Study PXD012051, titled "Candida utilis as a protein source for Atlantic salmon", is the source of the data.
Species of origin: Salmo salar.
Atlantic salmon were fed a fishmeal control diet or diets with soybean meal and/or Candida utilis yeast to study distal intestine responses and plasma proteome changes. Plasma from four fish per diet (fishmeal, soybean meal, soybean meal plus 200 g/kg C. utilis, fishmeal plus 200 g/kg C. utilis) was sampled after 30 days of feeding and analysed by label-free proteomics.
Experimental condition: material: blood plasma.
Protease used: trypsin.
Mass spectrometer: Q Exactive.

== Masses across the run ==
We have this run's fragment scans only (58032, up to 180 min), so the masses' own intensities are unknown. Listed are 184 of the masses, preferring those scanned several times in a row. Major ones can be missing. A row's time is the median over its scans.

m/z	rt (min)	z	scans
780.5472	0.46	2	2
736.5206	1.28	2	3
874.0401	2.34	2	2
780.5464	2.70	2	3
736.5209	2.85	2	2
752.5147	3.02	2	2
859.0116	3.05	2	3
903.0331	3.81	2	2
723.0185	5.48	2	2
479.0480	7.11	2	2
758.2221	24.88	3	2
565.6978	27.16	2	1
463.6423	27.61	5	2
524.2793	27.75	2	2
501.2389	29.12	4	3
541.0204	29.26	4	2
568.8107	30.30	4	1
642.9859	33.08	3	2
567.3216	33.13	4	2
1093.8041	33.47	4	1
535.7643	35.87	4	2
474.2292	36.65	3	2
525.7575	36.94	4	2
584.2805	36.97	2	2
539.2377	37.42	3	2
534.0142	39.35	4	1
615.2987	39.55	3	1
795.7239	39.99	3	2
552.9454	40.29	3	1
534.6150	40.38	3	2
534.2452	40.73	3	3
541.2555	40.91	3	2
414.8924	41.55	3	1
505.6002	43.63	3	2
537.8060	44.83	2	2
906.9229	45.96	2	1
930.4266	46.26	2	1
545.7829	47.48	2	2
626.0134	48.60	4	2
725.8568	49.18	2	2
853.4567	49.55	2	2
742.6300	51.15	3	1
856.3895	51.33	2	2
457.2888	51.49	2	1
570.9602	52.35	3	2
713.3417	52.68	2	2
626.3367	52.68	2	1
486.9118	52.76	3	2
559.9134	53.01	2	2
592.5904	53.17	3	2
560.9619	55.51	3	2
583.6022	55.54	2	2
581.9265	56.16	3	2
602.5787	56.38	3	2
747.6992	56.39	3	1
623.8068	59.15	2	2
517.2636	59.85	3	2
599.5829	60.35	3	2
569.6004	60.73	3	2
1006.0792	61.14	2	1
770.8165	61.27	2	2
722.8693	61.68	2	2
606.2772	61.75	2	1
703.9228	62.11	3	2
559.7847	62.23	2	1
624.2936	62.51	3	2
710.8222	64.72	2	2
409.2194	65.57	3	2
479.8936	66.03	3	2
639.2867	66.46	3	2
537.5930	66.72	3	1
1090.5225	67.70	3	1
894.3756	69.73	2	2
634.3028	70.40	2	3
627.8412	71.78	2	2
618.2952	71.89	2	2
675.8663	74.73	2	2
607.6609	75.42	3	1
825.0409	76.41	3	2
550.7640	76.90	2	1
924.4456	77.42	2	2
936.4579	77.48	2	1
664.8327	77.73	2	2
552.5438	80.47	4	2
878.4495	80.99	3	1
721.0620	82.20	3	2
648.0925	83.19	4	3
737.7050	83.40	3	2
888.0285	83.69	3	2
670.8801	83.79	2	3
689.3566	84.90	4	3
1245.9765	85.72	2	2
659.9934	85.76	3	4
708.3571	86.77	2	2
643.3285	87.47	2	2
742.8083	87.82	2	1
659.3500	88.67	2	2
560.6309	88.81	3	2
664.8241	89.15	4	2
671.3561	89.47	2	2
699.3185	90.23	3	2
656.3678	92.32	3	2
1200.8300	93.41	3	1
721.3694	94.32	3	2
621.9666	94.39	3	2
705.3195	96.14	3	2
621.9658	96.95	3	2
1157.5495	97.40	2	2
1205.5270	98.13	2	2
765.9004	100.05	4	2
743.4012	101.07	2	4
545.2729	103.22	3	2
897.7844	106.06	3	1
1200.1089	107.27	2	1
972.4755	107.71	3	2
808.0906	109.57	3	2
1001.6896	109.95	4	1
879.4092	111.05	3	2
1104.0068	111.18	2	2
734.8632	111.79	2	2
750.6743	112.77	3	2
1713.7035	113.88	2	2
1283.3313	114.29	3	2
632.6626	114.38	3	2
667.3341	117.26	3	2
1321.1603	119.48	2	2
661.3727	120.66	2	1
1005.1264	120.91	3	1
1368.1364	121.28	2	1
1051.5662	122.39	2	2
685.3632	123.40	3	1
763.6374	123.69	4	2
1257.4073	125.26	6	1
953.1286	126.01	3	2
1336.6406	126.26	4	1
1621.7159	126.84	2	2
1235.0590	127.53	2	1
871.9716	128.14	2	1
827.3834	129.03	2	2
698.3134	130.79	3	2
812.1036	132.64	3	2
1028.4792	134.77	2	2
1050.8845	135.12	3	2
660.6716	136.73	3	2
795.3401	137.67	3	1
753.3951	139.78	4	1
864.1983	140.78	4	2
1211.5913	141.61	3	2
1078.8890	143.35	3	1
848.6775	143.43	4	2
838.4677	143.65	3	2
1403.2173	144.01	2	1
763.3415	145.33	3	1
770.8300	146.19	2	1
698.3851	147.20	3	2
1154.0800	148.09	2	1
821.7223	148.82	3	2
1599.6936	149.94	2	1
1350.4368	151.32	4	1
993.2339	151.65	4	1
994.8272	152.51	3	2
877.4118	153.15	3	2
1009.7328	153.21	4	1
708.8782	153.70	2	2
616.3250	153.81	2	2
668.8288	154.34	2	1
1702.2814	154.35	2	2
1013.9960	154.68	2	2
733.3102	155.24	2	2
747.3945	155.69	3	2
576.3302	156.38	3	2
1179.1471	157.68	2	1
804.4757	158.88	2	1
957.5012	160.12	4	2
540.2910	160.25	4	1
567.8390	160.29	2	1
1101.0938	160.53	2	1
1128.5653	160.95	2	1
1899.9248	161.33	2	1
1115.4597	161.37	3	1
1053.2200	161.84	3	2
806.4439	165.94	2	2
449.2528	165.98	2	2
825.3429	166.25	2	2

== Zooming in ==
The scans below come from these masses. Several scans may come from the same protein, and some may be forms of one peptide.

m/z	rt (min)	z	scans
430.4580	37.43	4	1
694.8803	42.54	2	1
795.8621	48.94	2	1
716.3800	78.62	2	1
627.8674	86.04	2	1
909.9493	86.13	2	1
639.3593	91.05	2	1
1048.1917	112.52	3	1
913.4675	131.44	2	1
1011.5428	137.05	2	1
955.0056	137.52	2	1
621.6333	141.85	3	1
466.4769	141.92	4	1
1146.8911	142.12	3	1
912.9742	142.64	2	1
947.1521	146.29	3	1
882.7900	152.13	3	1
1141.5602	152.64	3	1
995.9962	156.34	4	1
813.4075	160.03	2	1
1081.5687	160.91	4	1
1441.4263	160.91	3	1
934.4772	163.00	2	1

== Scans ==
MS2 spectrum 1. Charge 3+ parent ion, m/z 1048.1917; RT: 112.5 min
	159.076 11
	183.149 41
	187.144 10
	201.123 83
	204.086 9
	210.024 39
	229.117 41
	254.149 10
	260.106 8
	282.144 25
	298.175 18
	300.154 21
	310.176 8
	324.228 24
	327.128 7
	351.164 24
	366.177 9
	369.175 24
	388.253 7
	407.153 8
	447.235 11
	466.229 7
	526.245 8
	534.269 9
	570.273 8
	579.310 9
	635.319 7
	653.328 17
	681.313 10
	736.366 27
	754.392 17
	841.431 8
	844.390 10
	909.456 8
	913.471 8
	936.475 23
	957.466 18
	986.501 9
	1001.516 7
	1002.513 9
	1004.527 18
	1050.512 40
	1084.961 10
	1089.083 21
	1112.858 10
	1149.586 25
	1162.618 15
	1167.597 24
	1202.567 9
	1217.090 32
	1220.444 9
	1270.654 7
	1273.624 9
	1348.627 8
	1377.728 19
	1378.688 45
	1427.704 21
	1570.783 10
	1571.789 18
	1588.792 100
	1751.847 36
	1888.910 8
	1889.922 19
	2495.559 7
Candidates: no peptide assigned

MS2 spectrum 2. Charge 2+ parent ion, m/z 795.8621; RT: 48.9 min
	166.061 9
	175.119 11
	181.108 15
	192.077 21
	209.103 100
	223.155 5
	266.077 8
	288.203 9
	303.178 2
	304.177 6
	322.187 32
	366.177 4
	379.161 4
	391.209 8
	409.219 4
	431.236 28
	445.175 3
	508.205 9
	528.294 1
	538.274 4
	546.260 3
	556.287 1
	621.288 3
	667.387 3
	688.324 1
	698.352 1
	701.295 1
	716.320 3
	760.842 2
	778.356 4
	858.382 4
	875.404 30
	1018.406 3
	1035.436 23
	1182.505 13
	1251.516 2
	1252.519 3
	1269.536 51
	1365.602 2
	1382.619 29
Candidates:
1. AHISFC[Carbamidomethyl]PTMDQQR: secure, 99%
Fragment matches: b2 at 209.103 | y10 at 1269.536 | b3 at 322.187 | y7 at 875.404 | y11 at 1382.619 | y3 at 431.236 | y8 at 1035.436 | a2 at 181.108 | y9 at 1182.505 | y1 at 175.119 | b4-H2O at 391.209 | b3-H2O at 304.177 | b4 at 409.219 | y6 at 778.356 | y7-NH3 at 858.382 | b5-H2O at 538.274 | internal PTMD at 445.175 | y8-NH3 at 1018.406 | y10-NH3 at 1252.519 | y4 at 546.260 | b6 at 716.320 | y10-H2O at 1251.516 | y2 at 303.178 | y11-NH3 at 1365.602 | internal PTMDQQ at 701.295 | b5 at 556.287 | a5 at 528.294 | a6 at 688.324

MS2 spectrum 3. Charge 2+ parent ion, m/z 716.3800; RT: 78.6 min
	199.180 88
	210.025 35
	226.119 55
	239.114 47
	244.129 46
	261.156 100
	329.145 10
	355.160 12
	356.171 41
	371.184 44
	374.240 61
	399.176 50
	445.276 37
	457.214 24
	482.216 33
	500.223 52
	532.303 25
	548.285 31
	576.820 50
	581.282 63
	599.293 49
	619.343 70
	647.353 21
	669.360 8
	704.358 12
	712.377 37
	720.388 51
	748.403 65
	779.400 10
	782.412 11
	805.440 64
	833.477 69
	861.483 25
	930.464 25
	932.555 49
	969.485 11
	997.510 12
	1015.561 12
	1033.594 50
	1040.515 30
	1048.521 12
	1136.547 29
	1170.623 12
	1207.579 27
Candidates:
1. [Carbamyl]-FAHTVITSSALNK: probable, 90%
Fragment matches: y2 at 261.156 | y6 at 619.343 | y8 at 833.477 | b5-H2O at 581.282 | y3 at 374.240 | b4 at 500.223 | y7 at 720.388 | y11-H2O^2 at 576.820 | y10 at 1033.594 | b3 at 399.176 | b5 at 599.293 | y9 at 932.555 | internal HT at 239.114 | y2-NH3 at 244.129 | a3 at 371.184 | b6 at 712.377 | y4 at 445.276 | b4-H2O at 482.216 | b10-H2O at 1040.515 | y5 at 532.303 | y10-H2O at 1015.561 | b9-H2O at 969.485

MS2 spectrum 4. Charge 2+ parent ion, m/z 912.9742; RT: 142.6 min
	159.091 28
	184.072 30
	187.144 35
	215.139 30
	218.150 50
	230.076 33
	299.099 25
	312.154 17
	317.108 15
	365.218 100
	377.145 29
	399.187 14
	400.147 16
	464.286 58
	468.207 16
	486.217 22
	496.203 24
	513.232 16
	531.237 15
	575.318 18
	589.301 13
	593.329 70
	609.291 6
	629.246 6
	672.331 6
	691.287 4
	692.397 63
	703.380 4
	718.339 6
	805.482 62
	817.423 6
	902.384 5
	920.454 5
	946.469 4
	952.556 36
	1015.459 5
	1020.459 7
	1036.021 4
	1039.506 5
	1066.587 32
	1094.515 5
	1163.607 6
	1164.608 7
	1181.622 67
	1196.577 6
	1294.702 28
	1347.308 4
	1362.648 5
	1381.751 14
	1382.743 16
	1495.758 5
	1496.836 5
Candidates:
1. LTDNSLDNFLVEVFAK: secure, 99%
Fragment matches: y3 at 365.218 | y5 at 593.329 | y10 at 1181.622 | y6 at 692.397 | y7 at 805.482 | y4 at 464.286 | y2 at 218.150 | y8 at 952.556 | a2 at 187.144 | internal DN at 230.076 | y9 at 1066.587 | b2 at 215.139 | internal DNF at 377.145 | y11 at 1294.702 | internal DNS-H2O at 299.099 | y5-H2O at 575.318 | b3-H2O at 312.154 | b5-H2O at 513.232 | b5 at 531.237 | internal DNS at 317.108 | y10-H2O+i at 1164.608 | b9 at 1020.459 | y10-H2O at 1163.607

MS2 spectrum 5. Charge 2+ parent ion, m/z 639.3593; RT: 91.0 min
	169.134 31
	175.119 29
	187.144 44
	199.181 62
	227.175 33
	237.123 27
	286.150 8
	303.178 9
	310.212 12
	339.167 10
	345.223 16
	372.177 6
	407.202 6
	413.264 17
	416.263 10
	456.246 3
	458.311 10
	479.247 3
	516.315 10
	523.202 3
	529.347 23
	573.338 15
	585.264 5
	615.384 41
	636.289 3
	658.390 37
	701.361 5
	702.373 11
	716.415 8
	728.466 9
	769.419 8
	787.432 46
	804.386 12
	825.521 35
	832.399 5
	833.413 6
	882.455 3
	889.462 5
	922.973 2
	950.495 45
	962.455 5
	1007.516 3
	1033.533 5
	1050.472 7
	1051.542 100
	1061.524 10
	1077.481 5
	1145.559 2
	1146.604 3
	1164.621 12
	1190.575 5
Candidates:
1. ILTYEELLQR: secure, 99%
Fragment matches: y8 at 1051.542 | a2 at 199.181 | y6 at 787.432 | y7 at 950.495 | y5 at 658.390 | b2 at 227.175 | y1 at 175.119 | y4 at 529.347 | b3-H2O at 310.212 | y9 at 1164.621 | y3 at 416.263 | y2 at 303.178 | y6-H2O at 769.419 | y2-NH3 at 286.150 | internal EEL at 372.177 | y8-H2O at 1033.533 | internal TYEE at 523.202

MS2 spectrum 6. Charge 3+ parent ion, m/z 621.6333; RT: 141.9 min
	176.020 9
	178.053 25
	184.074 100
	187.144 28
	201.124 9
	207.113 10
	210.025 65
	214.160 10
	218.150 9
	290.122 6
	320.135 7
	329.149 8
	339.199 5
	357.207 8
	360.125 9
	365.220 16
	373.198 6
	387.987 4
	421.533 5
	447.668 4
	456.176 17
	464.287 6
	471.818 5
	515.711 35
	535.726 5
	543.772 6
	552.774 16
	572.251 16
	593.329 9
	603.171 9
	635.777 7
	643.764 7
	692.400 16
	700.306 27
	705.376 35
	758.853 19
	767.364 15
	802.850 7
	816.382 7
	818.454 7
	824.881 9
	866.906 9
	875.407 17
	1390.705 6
Relative to scan 4, this peptide measures about 37.94 Da heavier. Shared peaks include that scan's y2, y3, y4, y5 and y6.
Candidates:
1. LTDNSLDNFLVEVFAK plus a calcium ion in place of two protons (+37.947 Da), site not determined: probable, 90%
Fragment matches: a2 at 187.144 | y13-NH3^2 at 758.853 | y15^2 at 875.407 | y3 at 365.220 | y6 at 692.400 | y13^2 at 767.364 | y5 at 593.329 | y2 at 218.150 | y2-NH3 at 201.124 | y14^2 at 824.881 | y4 at 464.287

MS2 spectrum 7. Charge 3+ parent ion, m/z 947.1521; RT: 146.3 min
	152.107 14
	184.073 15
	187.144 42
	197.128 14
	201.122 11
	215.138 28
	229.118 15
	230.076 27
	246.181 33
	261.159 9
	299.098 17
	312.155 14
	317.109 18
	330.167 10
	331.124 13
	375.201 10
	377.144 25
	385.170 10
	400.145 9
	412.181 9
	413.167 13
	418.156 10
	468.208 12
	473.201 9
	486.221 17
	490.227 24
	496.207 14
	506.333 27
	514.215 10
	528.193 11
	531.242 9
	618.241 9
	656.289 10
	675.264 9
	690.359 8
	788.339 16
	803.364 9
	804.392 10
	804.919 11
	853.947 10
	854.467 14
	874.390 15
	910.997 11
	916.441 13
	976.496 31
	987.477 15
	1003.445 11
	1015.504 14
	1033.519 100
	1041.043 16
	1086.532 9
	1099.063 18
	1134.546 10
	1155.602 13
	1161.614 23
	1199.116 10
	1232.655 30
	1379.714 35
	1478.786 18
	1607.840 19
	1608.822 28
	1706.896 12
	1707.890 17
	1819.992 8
Compared with scan 4, this peptide measures about 1014.50 Da heavier. Recurring here: scan 4's b2 and b5. Moved by the same mass: scan 4's y2 to 1232.655 (y11 here), y3 to 1379.714 (y12 here), y4 to 1478.786 (y13 here), y5 to 1607.840 (y14 here), y6 to 1706.896 (y15 here).
Candidates:
1. LTDNSLDNFLVEVFAKGPEEDFIVK: secure, 99%
Fragment matches: y9 at 1033.519 | a2 at 187.144 | y12 at 1379.714 | y2 at 246.181 | y8 at 976.496 | y11 at 1232.655 | b2 at 215.138 | internal DN at 230.076 | y4 at 506.333 | internal DNF at 377.144 | internal LDNF at 490.227 | y10 at 1161.614 | y14 at 1607.840 | internal DNS at 317.109 | y13 at 1478.786 | y15+i at 1707.890 | internal DNS-H2O at 299.098 | y18^2 at 1041.043 | internal LD at 229.118 | b3-H2O at 312.155 | b2-H2O at 197.128 | y9-H2O at 1015.504 | internal TDN at 331.124 | internal GPEE at 413.167 | y15 at 1706.896 | b9-NH3 at 1003.445 | internal SL at 201.122 | b5-NH3 at 514.215 | internal NFL at 375.201 | internal TDNS at 418.156 | b3 at 330.167 | y15^2 at 853.947 | internal FL at 261.159 | b5 at 531.242 | internal PEEDF at 618.241 | y12^2 at 690.359 | y16 at 1819.992

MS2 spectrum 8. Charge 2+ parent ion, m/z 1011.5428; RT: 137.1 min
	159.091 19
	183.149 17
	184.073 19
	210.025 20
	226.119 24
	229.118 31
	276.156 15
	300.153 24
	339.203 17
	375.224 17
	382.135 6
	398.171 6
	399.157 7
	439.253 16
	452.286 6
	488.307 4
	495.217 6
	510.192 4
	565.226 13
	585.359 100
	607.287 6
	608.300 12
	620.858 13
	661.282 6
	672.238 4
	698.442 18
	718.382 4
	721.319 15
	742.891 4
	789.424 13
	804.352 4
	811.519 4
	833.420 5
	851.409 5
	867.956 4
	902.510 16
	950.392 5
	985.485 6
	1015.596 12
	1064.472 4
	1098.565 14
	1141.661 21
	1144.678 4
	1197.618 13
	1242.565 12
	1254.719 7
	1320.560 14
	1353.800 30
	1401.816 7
Candidates:
1. LDAYGTFISNELLPLVEK: secure, 99%
Fragment matches: y5 at 585.359 | b2 at 229.118 | b3 at 300.153 | y10 at 1141.661 | y6 at 698.442 | y3 at 375.224 | internal PLVE at 439.253 | y2 at 276.156 | y11 at 1254.719 | y12 at 1401.816 | y7 at 811.519 | y4 at 488.307

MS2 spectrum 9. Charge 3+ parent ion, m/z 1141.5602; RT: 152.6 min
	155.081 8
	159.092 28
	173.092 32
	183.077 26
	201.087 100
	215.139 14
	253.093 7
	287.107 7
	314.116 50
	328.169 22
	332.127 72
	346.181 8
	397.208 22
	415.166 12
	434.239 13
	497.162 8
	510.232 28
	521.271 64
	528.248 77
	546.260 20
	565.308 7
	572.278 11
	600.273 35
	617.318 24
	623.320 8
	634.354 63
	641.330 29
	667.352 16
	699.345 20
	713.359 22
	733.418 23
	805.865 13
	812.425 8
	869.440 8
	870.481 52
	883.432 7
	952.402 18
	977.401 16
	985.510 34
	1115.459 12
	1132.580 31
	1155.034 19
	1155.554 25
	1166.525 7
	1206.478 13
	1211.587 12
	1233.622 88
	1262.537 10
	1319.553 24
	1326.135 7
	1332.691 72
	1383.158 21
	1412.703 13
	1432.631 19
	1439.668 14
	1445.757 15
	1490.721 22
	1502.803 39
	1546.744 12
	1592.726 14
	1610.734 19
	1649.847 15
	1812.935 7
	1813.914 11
Candidates:
1. EAMLTILNDLHEDDYFGIVTFDHVISTWK: secure, 99%
Fragment matches: b2 at 201.087 | y10 at 1233.622 | b5-H2O at 528.248 | y11 at 1332.691 | b3 at 332.127 | y4 at 521.271 | y5 at 634.354 | y7 at 870.481 | b3-H2O at 314.116 | y13 at 1502.803 | y8 at 985.510 | a2 at 173.092 | y9 at 1132.580 | b6-H2O at 641.330 | Imm-W at 159.092 | b2-H2O at 183.077 | y10^2 at 617.318 | y6 at 733.418 | internal MLT-H2O at 328.169 | b5 at 546.260 | b14 at 1610.734 | y19^2 at 1155.034 | y14 at 1649.847 | y12 at 1445.757 | internal LT at 215.139 | b14-H2O at 1592.726 | y3 at 434.239 | b14^2 at 805.865 | y20^2 at 1211.587 | internal MLT at 346.181 | internal HEDD at 497.162 | b8-NH3 at 869.440 | y22^2 at 1326.135 | internal DH at 253.093 | y15 at 1812.935

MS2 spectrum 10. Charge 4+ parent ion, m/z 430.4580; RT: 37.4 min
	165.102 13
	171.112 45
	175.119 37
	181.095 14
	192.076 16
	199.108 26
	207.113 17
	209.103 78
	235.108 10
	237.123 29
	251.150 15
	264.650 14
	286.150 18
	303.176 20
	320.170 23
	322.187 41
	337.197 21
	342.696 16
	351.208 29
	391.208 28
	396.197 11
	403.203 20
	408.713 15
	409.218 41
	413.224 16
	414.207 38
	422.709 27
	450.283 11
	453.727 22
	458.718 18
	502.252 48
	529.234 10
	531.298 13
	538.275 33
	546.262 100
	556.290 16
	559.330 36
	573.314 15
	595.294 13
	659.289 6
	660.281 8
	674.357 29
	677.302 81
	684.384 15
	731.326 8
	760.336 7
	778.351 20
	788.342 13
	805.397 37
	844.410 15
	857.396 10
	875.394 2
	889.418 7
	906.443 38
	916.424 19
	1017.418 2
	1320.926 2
Compared with scan 2, this peptide measures about 128.09 Da heavier. Shared peaks include scan 2's y1, y2, y4, y6 and y7. Shifted by that mass: scan 2's b2 to 337.197 (b3 here), b3 to 450.283 (b4 here), b5 to 684.384 (b6 here), b6 to 844.410 (b7 here).
Candidates:
1. KAHISFC[Carbamidomethyl]PTMDQQR: probable, 90%
2. AHISFC[Carbamidomethyl]PTMDQQRK: outside chance, 10%
Fragment matches, assuming the first: y4 at 546.262 | y5 at 677.302 | internal AHIS at 409.218 | internal AHI at 322.187 | y3-NH3 at 414.207 | y1 at 175.119 | b7^2 at 422.709 | b3-NH3 at 320.170 | b3 at 337.197 | y2 at 303.176 | y6 at 778.351 | y2-NH3 at 286.150 | b6^2 at 342.696 | y3-H2O at 413.224 | b7 at 844.410 | b6 at 684.384 | b4 at 450.283 | y4-NH3 at 529.234 | y7-H2O at 857.396 | y5-NH3 at 660.281 | y12^2 at 760.336 | y5-H2O at 659.289 | y7 at 875.394 | y8-H2O at 1017.418

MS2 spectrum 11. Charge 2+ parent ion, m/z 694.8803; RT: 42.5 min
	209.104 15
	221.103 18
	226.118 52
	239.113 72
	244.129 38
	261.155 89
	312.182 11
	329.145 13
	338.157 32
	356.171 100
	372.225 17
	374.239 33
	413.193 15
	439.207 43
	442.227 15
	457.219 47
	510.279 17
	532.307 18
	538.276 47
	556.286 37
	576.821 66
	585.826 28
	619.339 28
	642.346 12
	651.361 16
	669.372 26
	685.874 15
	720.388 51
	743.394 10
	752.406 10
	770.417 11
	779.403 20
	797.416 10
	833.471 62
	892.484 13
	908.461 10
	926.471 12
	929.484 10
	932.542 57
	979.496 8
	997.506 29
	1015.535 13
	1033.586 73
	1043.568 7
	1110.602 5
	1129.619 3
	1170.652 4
Against scan 3, this peptide measures about 43.00 Da lighter. The peaks in common include scan 3's y2, y3, y5, y6, y7, y8, y9 and y10. Shifted by that mass: scan 3's b3 to 356.171, b4 to 457.219, b5 to 556.286, b6 to 669.372.
Candidates:
1. FAHTVITSSALNK: secure, 99%
Fragment matches: b3 at 356.171 | y2 at 261.155 | y10 at 1033.586 | internal HT at 239.113 | y11-H2O^2 at 576.821 | y8 at 833.471 | y9 at 932.542 | y7 at 720.388 | b5-H2O at 538.276 | b4 at 457.219 | b4-H2O at 439.207 | y2-NH3 at 244.129 | b5 at 556.286 | y3 at 374.239 | b3-H2O at 338.157 | b10-H2O at 997.506 | y11^2 at 585.826 | y6 at 619.339 | b6 at 669.372 | y5 at 532.307 | internal HT-H2O at 221.103 | b6-H2O at 651.361 | internal AH at 209.104 | parent-H2O^2 at 685.874 | b9-H2O at 926.471 | b7 at 770.417 | b7-H2O at 752.406 | b11-H2O at 1110.602 | y11 at 1170.652

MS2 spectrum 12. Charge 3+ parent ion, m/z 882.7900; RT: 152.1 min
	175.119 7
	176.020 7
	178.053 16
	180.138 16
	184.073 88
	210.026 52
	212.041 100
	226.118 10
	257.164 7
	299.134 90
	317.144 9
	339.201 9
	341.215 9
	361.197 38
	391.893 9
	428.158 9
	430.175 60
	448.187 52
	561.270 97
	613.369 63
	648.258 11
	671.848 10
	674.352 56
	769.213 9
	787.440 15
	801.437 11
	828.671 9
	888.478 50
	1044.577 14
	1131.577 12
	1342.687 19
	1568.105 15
Candidates:
1. [Carbamyl]-SVSMIILLTDGMPNSGVSSTPQIQK: uncertain, 40%
2. anything else: uncertain, 60%
Fragment matches: b5 at 561.270 | b3-H2O at 299.134 | y5 at 613.369 | b4-H2O at 430.175 | b6 at 674.352 | b4 at 448.187 | y8 at 888.478 | y13 at 1342.687 | b7 at 787.440 | y10 at 1044.577 | y7 at 801.437 | internal PQ at 226.118 | y13^2 at 671.848 | b3 at 317.144 | internal PQI at 339.201

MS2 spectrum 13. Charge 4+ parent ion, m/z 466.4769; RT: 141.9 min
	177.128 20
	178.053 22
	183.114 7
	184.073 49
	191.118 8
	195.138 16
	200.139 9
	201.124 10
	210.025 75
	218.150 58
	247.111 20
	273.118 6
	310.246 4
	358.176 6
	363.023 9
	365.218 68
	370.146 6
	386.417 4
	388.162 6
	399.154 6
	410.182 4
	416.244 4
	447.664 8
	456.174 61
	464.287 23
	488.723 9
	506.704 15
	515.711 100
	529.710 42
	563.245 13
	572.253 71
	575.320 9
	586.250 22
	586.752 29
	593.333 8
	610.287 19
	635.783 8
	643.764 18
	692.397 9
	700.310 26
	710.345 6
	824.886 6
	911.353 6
The same neutral mass as scan 6, in a different charge state and at about the same time. Recurring here: that scan's y2, y3, y4, y5, y6 and y14^2.
Candidates:
1. LTDNSLDNFLVEVFAK and a calcium ion in place of two protons (+37.947 Da), position not fixed by the fragments: probable, 90%
Fragment matches: y3 at 365.218 | y2 at 218.150 | y4 at 464.287 | y10^2 at 610.287 | y2-NH3 at 201.124 | y6 at 692.397 | y2-H2O at 200.139 | y5-H2O at 575.320 | y5 at 593.333 | y3^2 at 183.114 | y14^2 at 824.886 | y12^2 at 710.345

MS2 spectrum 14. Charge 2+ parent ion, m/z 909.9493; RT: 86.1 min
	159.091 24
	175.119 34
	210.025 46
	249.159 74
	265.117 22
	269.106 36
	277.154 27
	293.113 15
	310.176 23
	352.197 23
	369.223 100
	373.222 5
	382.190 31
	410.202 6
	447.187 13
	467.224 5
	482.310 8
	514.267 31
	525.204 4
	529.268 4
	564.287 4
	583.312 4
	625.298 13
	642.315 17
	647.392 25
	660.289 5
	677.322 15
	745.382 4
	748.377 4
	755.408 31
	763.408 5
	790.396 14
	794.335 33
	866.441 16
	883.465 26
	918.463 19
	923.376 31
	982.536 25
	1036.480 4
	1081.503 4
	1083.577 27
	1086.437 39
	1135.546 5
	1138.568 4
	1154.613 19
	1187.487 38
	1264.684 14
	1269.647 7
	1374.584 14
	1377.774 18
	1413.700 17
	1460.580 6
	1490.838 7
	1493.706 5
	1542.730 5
Candidates:
1. IYEGSDATVQLQGFYK: secure, 99%
Fragment matches: a2 at 249.159 | y4 at 514.267 | y6 at 755.408 | b2 at 277.154 | y9 at 1083.577 | y7 at 883.465 | y8 at 982.536 | y2 at 310.176 | y10 at 1154.613 | y13 at 1413.700 | y7-NH3 at 866.441 | y5-NH3 at 625.298 | y11 at 1269.647 | y14 at 1542.730

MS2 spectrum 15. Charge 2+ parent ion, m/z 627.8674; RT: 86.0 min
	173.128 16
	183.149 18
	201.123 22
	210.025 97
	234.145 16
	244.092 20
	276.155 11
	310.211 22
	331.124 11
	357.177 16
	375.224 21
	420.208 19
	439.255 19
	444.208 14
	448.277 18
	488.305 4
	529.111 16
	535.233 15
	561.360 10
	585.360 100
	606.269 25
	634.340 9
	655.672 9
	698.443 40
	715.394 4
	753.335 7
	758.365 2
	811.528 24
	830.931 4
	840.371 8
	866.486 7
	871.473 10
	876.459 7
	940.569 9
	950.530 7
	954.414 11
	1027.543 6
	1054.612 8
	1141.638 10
Against scan 8, this peptide measures about 767.35 Da lighter. The peaks in common include that scan's y2, y3, y4, y5, y6, y7 and y10.
Candidates:
1. ISNELLPLVEK: secure, 99%
Fragment matches: y5 at 585.360 | y6 at 698.443 | y7 at 811.528 | internal PLV at 310.211 | b2 at 201.123 | y3 at 375.224 | internal NE at 244.092 | internal PLVE at 439.255 | a2 at 173.128 | internal NEL at 357.177 | b4 at 444.208 | y2 at 276.155 | internal SNE at 331.124 | y10 at 1141.638 | y8 at 940.569 | y9 at 1054.612 | y4 at 488.305

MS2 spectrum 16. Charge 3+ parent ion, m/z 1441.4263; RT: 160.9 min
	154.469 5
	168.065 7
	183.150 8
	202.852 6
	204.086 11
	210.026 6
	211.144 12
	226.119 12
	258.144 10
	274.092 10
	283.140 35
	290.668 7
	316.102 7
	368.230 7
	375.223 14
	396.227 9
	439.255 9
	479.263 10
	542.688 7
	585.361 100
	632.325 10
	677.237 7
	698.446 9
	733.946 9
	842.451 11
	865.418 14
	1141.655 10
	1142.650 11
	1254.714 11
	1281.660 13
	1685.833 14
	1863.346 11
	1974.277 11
Candidates:
1. QLVQHFEIVADIYEPQGIAFLDAYGTFISNELLPLVEK at M+2: uncertain, 60%
2. anything else: uncertain, 40%
Fragment matches: y5 at 585.361 | internal PQG at 283.140 | y3 at 375.223 | b14 at 1685.833 | b7-NH3 at 865.418 | internal LP at 211.144 | internal PQ at 226.119 | y10+i at 1142.650 | y11 at 1254.714 | y2-H2O at 258.144 | b11-NH3^2 at 632.325 | y10 at 1141.655 | y6 at 698.446 | internal PQGI at 396.227 | internal PLVE at 439.255 | internal LP-CO at 183.150

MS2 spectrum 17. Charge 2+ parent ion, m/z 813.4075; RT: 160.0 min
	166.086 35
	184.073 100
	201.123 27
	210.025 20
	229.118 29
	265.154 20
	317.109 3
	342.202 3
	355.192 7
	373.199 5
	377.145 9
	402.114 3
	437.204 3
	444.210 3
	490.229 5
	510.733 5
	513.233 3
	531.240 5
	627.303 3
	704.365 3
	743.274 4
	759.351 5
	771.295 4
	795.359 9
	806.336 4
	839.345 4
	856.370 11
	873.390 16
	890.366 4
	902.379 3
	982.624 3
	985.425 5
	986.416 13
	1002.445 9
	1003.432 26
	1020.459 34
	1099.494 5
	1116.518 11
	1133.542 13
Relative to scan 4, this peptide measures about 199.13 Da lighter. Recurring here: that scan's b5 and b9. Shifted by that mass: scan 4's y3 to 166.086 (y1 here), y4 to 265.154 (y2 here).
Candidates:
1. LTDNSLDNFLVEVF: secure, 99%
Fragment matches: y1 at 166.086 | b9 at 1020.459 | internal LD at 229.118 | internal SL at 201.123 | b9-NH3 at 1003.432 | y2 at 265.154 | b8 at 873.390 | b10 at 1133.542 | b10-NH3 at 1116.518 | b8-NH3 at 856.370 | b9-H2O at 1002.445 | internal DNF at 377.145 | b7 at 759.351 | internal LDNF at 490.229 | b5 at 531.240 | b5-H2O at 513.233 | b4 at 444.210 | internal LVE at 342.202 | internal DNS at 317.109 | b6-NH3 at 627.303

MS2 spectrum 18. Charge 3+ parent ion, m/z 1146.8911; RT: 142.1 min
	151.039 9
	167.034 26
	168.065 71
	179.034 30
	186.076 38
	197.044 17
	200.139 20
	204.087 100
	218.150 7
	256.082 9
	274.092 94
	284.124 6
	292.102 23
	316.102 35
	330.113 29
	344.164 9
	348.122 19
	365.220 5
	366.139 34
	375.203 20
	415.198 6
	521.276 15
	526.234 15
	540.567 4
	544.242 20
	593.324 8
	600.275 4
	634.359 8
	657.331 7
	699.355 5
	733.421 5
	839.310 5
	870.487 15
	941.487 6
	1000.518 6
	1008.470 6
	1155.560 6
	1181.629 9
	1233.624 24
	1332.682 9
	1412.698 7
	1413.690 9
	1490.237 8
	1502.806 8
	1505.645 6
Compared with scan 9, the neutral mass is about 15.99 Da heavier. Shared peaks include scan 9's y4, y5, y6, y7, y10, y11 and y13. Moved by the same mass: that scan's b3 to 348.122.
Candidates:
1. EAM[Oxidation]LTILNDLHEDDYFGIVTFDHVISTWK: probable, 90%
Fragment matches: b3-H2O at 330.113 | y10 at 1233.624 | b5-H2O at 544.242 | b3 at 348.122 | y4 at 521.276 | y7 at 870.487 | y11 at 1332.682 | y5 at 634.359 | y13 at 1502.806 | b6-H2O at 657.331 | b3-CH4SO at 284.124 | y6 at 733.421

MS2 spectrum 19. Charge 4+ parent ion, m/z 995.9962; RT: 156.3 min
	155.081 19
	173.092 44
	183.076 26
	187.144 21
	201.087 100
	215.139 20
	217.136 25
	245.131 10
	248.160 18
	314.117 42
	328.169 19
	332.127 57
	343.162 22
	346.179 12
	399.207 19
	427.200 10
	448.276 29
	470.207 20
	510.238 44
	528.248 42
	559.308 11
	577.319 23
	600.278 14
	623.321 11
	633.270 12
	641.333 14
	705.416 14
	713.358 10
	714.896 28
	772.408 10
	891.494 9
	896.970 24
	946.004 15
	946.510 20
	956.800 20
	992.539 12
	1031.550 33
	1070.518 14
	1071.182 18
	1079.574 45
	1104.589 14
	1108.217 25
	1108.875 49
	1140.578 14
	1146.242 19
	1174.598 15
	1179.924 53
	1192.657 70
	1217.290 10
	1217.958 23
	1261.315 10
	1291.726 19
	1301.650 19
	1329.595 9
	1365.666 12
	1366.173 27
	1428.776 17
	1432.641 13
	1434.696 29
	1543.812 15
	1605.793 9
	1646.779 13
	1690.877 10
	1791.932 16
Against scan 9, the neutral mass is about 558.30 Da heavier. Shared peaks include scan 9's b2 and b3. Moved by the same mass: scan 9's y3 to 992.539 (y8 here), y4 to 1079.574 (y9 here), y5 to 1192.657 (y10 here), y6 to 1291.726 (y11 here), y7 to 1428.776 (y12 here).
Candidates:
1. EAMLTILNDLHEDDYFGIVTFDHVISTWKESLTK: secure, 99%
Fragment matches: b2 at 201.087 | y10 at 1192.657 | b3 at 332.127 | y9 at 1079.574 | a2 at 173.092 | b5-H2O at 528.248 | b3-H2O at 314.117 | y4 at 448.276 | y12^2 at 714.896 | y23^2+i at 1366.173 | b2-H2O at 183.076 | internal ML-CO at 217.136 | y28^3 at 1108.217 | y5 at 577.319 | internal LND at 343.162 | internal LT-CO at 187.144 | internal LT at 215.139 | y16^2+i at 946.510 | y11 at 1291.726 | internal MLT-H2O at 328.169 | y2 at 248.160 | y12 at 1428.776 | y15 at 1791.932 | y16^2 at 946.004 | y13 at 1543.812 | y19^2 at 1104.589 | y6 at 705.416 | b6-H2O at 641.333 | y27^3 at 1070.518 | y8 at 992.539 | internal MLT at 346.179 | y23^2 at 1365.666 | y5-H2O at 559.308 | internal ML at 245.131 | y31^3 at 1217.290 | y13^2 at 772.408 | y14 at 1690.877 | b4-H2O at 427.200 | y7 at 891.494

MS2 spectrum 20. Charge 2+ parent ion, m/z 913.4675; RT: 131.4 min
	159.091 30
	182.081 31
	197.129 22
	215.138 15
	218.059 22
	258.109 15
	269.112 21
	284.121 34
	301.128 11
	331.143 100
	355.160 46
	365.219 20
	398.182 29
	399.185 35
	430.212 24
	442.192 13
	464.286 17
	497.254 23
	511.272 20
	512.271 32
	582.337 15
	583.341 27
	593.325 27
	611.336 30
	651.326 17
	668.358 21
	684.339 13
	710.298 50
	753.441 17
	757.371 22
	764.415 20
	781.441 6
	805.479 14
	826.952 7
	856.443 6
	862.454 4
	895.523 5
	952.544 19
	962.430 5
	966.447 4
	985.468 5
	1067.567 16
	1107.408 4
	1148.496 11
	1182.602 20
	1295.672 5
Against scan 4, the neutral mass is about 0.99 Da heavier. Recurring here: scan 4's b2, y3, y4, y5, y7 and y8. Moved by the same mass: scan 4's y9 to 1067.567, y10 to 1182.602, y11 to 1295.672.
Candidates:
1. LTDNSLDN[Deamidated]FLVEVFAK: secure, 99%
Fragment matches: y5 at 593.325 | b2-H2O at 197.129 | y10 at 1182.602 | y3 at 365.219 | y8 at 952.544 | y4 at 464.286 | y9 at 1067.567 | b2 at 215.138 | y7 at 805.479 | y11 at 1295.672

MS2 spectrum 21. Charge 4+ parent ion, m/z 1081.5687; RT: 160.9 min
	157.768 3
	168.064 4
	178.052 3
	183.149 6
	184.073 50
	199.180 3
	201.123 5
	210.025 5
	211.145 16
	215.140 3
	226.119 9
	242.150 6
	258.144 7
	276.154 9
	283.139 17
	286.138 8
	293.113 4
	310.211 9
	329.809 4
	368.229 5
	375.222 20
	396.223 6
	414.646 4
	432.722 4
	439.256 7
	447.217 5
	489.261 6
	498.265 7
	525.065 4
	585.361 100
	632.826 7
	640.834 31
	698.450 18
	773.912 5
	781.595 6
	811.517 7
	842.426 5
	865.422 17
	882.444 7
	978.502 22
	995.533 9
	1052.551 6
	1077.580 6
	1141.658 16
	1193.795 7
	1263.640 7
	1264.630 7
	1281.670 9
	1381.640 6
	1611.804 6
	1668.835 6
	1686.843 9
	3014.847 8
Candidates:
1. QLVQHFEIVADIYEPQGIAFLDAYGTFISNELLPLVEK at M+3: probable, 85%
2. QLVQHFEIVADIYEPQ[Deamidated]GIAFLDAYGTFISNELLPLVEK at M+2: outside chance, 5%
Fragment matches, assuming the first: y5 at 585.361 | b11^2 at 640.834 | b8-NH3 at 978.502 | y3 at 375.222 | y6 at 698.450 | b7-NH3 at 865.422 | internal PQG at 283.139 | y10 at 1141.658 | internal LP at 211.145 | y2 at 276.154 | internal PQ at 226.119 | b8 at 995.533 | internal PLV at 310.211 | internal VAD at 286.138 | b8^2 at 498.265 | b7 at 882.444 | y2-H2O at 258.144 | b11-NH3 at 1263.640 | y7 at 811.517 | internal PLVE at 439.256 | internal PQGI at 396.223 | internal LP-CO at 183.149 | b9-NH3 at 1077.580 | b14-NH3 at 1668.835 | b8-H2O^2 at 489.261 | b2 at 242.150 | internal IS at 201.123 | internal YE at 293.113 | b7-H2O^2 at 432.722

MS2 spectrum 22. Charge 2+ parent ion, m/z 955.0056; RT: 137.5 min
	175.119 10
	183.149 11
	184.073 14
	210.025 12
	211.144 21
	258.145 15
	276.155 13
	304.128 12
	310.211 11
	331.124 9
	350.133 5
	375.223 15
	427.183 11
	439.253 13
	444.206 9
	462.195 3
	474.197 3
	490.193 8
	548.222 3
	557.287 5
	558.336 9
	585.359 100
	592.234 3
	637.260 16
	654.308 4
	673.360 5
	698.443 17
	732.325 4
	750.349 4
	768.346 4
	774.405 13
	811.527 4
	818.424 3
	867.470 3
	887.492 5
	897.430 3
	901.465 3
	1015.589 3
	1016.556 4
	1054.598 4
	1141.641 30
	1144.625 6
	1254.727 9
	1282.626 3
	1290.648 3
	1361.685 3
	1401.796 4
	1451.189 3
Against scan 8, the neutral mass is about 113.07 Da lighter. Shared peaks include that scan's y2, y3, y5, y6, y7, y10, y11 and y12.
Candidates:
1. DAYGTFISNELLPLVEK: secure, 99%
Fragment matches: y5 at 585.359 | y10 at 1141.641 | internal LP at 211.144 | y6 at 698.443 | b6-H2O at 637.260 | y2-H2O at 258.145 | y3 at 375.223 | internal PLVE at 439.253 | y2 at 276.155 | internal LP-CO at 183.149 | internal PLV at 310.211 | internal ISNE at 444.206 | internal SNE at 331.124 | y11 at 1254.727 | b5-H2O at 490.193 | b3 at 350.133 | y7 at 811.527 | b7-H2O at 750.349 | y12 at 1401.796

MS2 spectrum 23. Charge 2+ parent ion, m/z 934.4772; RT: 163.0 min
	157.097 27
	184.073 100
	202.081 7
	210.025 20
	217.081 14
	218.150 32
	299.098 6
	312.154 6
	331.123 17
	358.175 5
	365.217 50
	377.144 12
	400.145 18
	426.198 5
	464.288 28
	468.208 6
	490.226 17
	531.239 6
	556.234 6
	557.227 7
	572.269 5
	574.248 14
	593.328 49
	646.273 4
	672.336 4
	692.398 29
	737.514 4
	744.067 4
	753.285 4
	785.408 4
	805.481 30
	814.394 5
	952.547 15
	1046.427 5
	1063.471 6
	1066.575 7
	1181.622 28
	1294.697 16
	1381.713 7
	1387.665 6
Against scan 4, the neutral mass is about 43.01 Da heavier. Recurring here: that scan's y4, y5, y6, y7, y8, y9, y10 and y11. Shifted by that mass: scan 4's b5 to 574.248, b9 to 1063.471.
Candidates:
1. [Carbamyl]-LTDNSLDNFLVEVFAK: favoured, 75%
2. anything else: outside chance, 25%
Fragment matches: internal NS-H2O at 184.073 | y3 at 365.217 | y5 at 593.328 | y2 at 218.150 | y7 at 805.481 | y6 at 692.398 | y10 at 1181.622 | y4 at 464.288 | b1 at 157.097 | internal TDN at 331.123 | internal LDNF at 490.226 | y11 at 1294.697 | y8 at 952.547 | internal TD at 217.081 | b5 at 574.248 | internal DNF at 377.144 | internal NS at 202.081 | y12 at 1381.713 | b5-NH3 at 557.227 | y9 at 1066.575 | b5-H2O at 556.234 | b9 at 1063.471 | b9-NH3 at 1046.427

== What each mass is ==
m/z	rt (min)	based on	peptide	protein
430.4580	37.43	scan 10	KAHISFC[Carbamidomethyl]PTMDQQR	Inter-alpha-trypsin inhibitor heavy chain H3 (A0A1S3LD30)
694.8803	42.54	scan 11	FAHTVITSSALNK	Inter-alpha-trypsin inhibitor heavy chain H3 (A0A1S3LD30)
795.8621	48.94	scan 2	AHISFC[Carbamidomethyl]PTMDQQR	Inter-alpha-trypsin inhibitor heavy chain H3 (A0A1S3LD30)
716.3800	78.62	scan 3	[Carbamyl]-FAHTVITSSALNK	Inter-alpha-trypsin inhibitor heavy chain H3 (A0A1S3LD30)
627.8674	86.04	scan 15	ISNELLPLVEK	Inter-alpha-trypsin inhibitor heavy chain H3 (A0A1S3LD30)
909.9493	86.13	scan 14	IYEGSDATVQLQGFYK	Inter-alpha-trypsin inhibitor heavy chain H3 (A0A1S3LD30)
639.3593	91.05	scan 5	ILTYEELLQR	Inter-alpha-trypsin inhibitor heavy chain H3 (A0A1S3LD30)
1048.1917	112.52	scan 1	unknown	-
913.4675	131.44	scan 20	LTDNSLDN[Deamidated]FLVEVFAK	Inter-alpha-trypsin inhibitor heavy chain H3 (A0A1S3LD30)
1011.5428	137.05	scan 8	LDAYGTFISNELLPLVEK	Inter-alpha-trypsin inhibitor heavy chain H3 (A0A1S3LD30)
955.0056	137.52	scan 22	DAYGTFISNELLPLVEK	Inter-alpha-trypsin inhibitor heavy chain H3 (A0A1S3LD30)
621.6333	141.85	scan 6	LTDNSLDNFLVEVFAK with a calcium ion in place of two protons (+37.947 Da); the site is not settled	Inter-alpha-trypsin inhibitor heavy chain H3 (A0A1S3LD30)
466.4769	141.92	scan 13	LTDNSLDNFLVEVFAK + a calcium ion in place of two protons (+37.947 Da) (site open)	Inter-alpha-trypsin inhibitor heavy chain H3 (A0A1S3LD30)
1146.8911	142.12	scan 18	EAM[Oxidation]LTILNDLHEDDYFGIVTFDHVISTWK	Inter-alpha-trypsin inhibitor heavy chain H3 (A0A1S3LD30)
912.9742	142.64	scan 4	LTDNSLDNFLVEVFAK	Inter-alpha-trypsin inhibitor heavy chain H3 (A0A1S3LD30)
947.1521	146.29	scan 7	LTDNSLDNFLVEVFAKGPEEDFIVK	Inter-alpha-trypsin inhibitor heavy chain H3 (A0A1S3LD30)
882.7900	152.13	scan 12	[Carbamyl]-SVSMIILLTDGMPNSGVSSTPQIQK (only a guess)	Inter-alpha-trypsin inhibitor heavy chain H3 (A0A1S3LD30), if the peptide is right
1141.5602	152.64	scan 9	EAMLTILNDLHEDDYFGIVTFDHVISTWK	Inter-alpha-trypsin inhibitor heavy chain H3 (A0A1S3LD30)
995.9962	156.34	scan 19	EAMLTILNDLHEDDYFGIVTFDHVISTWKESLTK	Inter-alpha-trypsin inhibitor heavy chain H3 (A0A1S3LD30)
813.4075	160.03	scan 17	LTDNSLDNFLVEVF	Inter-alpha-trypsin inhibitor heavy chain H3 (A0A1S3LD30)
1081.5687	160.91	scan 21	QLVQHFEIVADIYEPQGIAFLDAYGTFISNELLPLVEK at M+3	Inter-alpha-trypsin inhibitor heavy chain H3 (A0A1S3LD30)
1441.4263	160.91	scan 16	QLVQHFEIVADIYEPQGIAFLDAYGTFISNELLPLVEK at M+2 (uncertain)	Inter-alpha-trypsin inhibitor heavy chain H3 (A0A1S3LD30), if the peptide is right
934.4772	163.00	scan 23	[Carbamyl]-LTDNSLDNFLVEVFAK (uncertain)	Inter-alpha-trypsin inhibitor heavy chain H3 (A0A1S3LD30), if the peptide is right

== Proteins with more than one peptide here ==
- Scans 2, 3, 4, 5, 6, 7, 8, 9, 10, 11, 13, 14, 15, 17, 18, 19, 20, 21 and 22: 14 peptides of Inter-alpha-trypsin inhibitor heavy chain H3 (LOC106565822, A0A1S3LD30). These scans cover residues 68-80, 163-172, 187-224, 230-243, 315-348, 460-475 and 517-541 of its 909 residues. Scans 12, 16 and 23 may belong here too.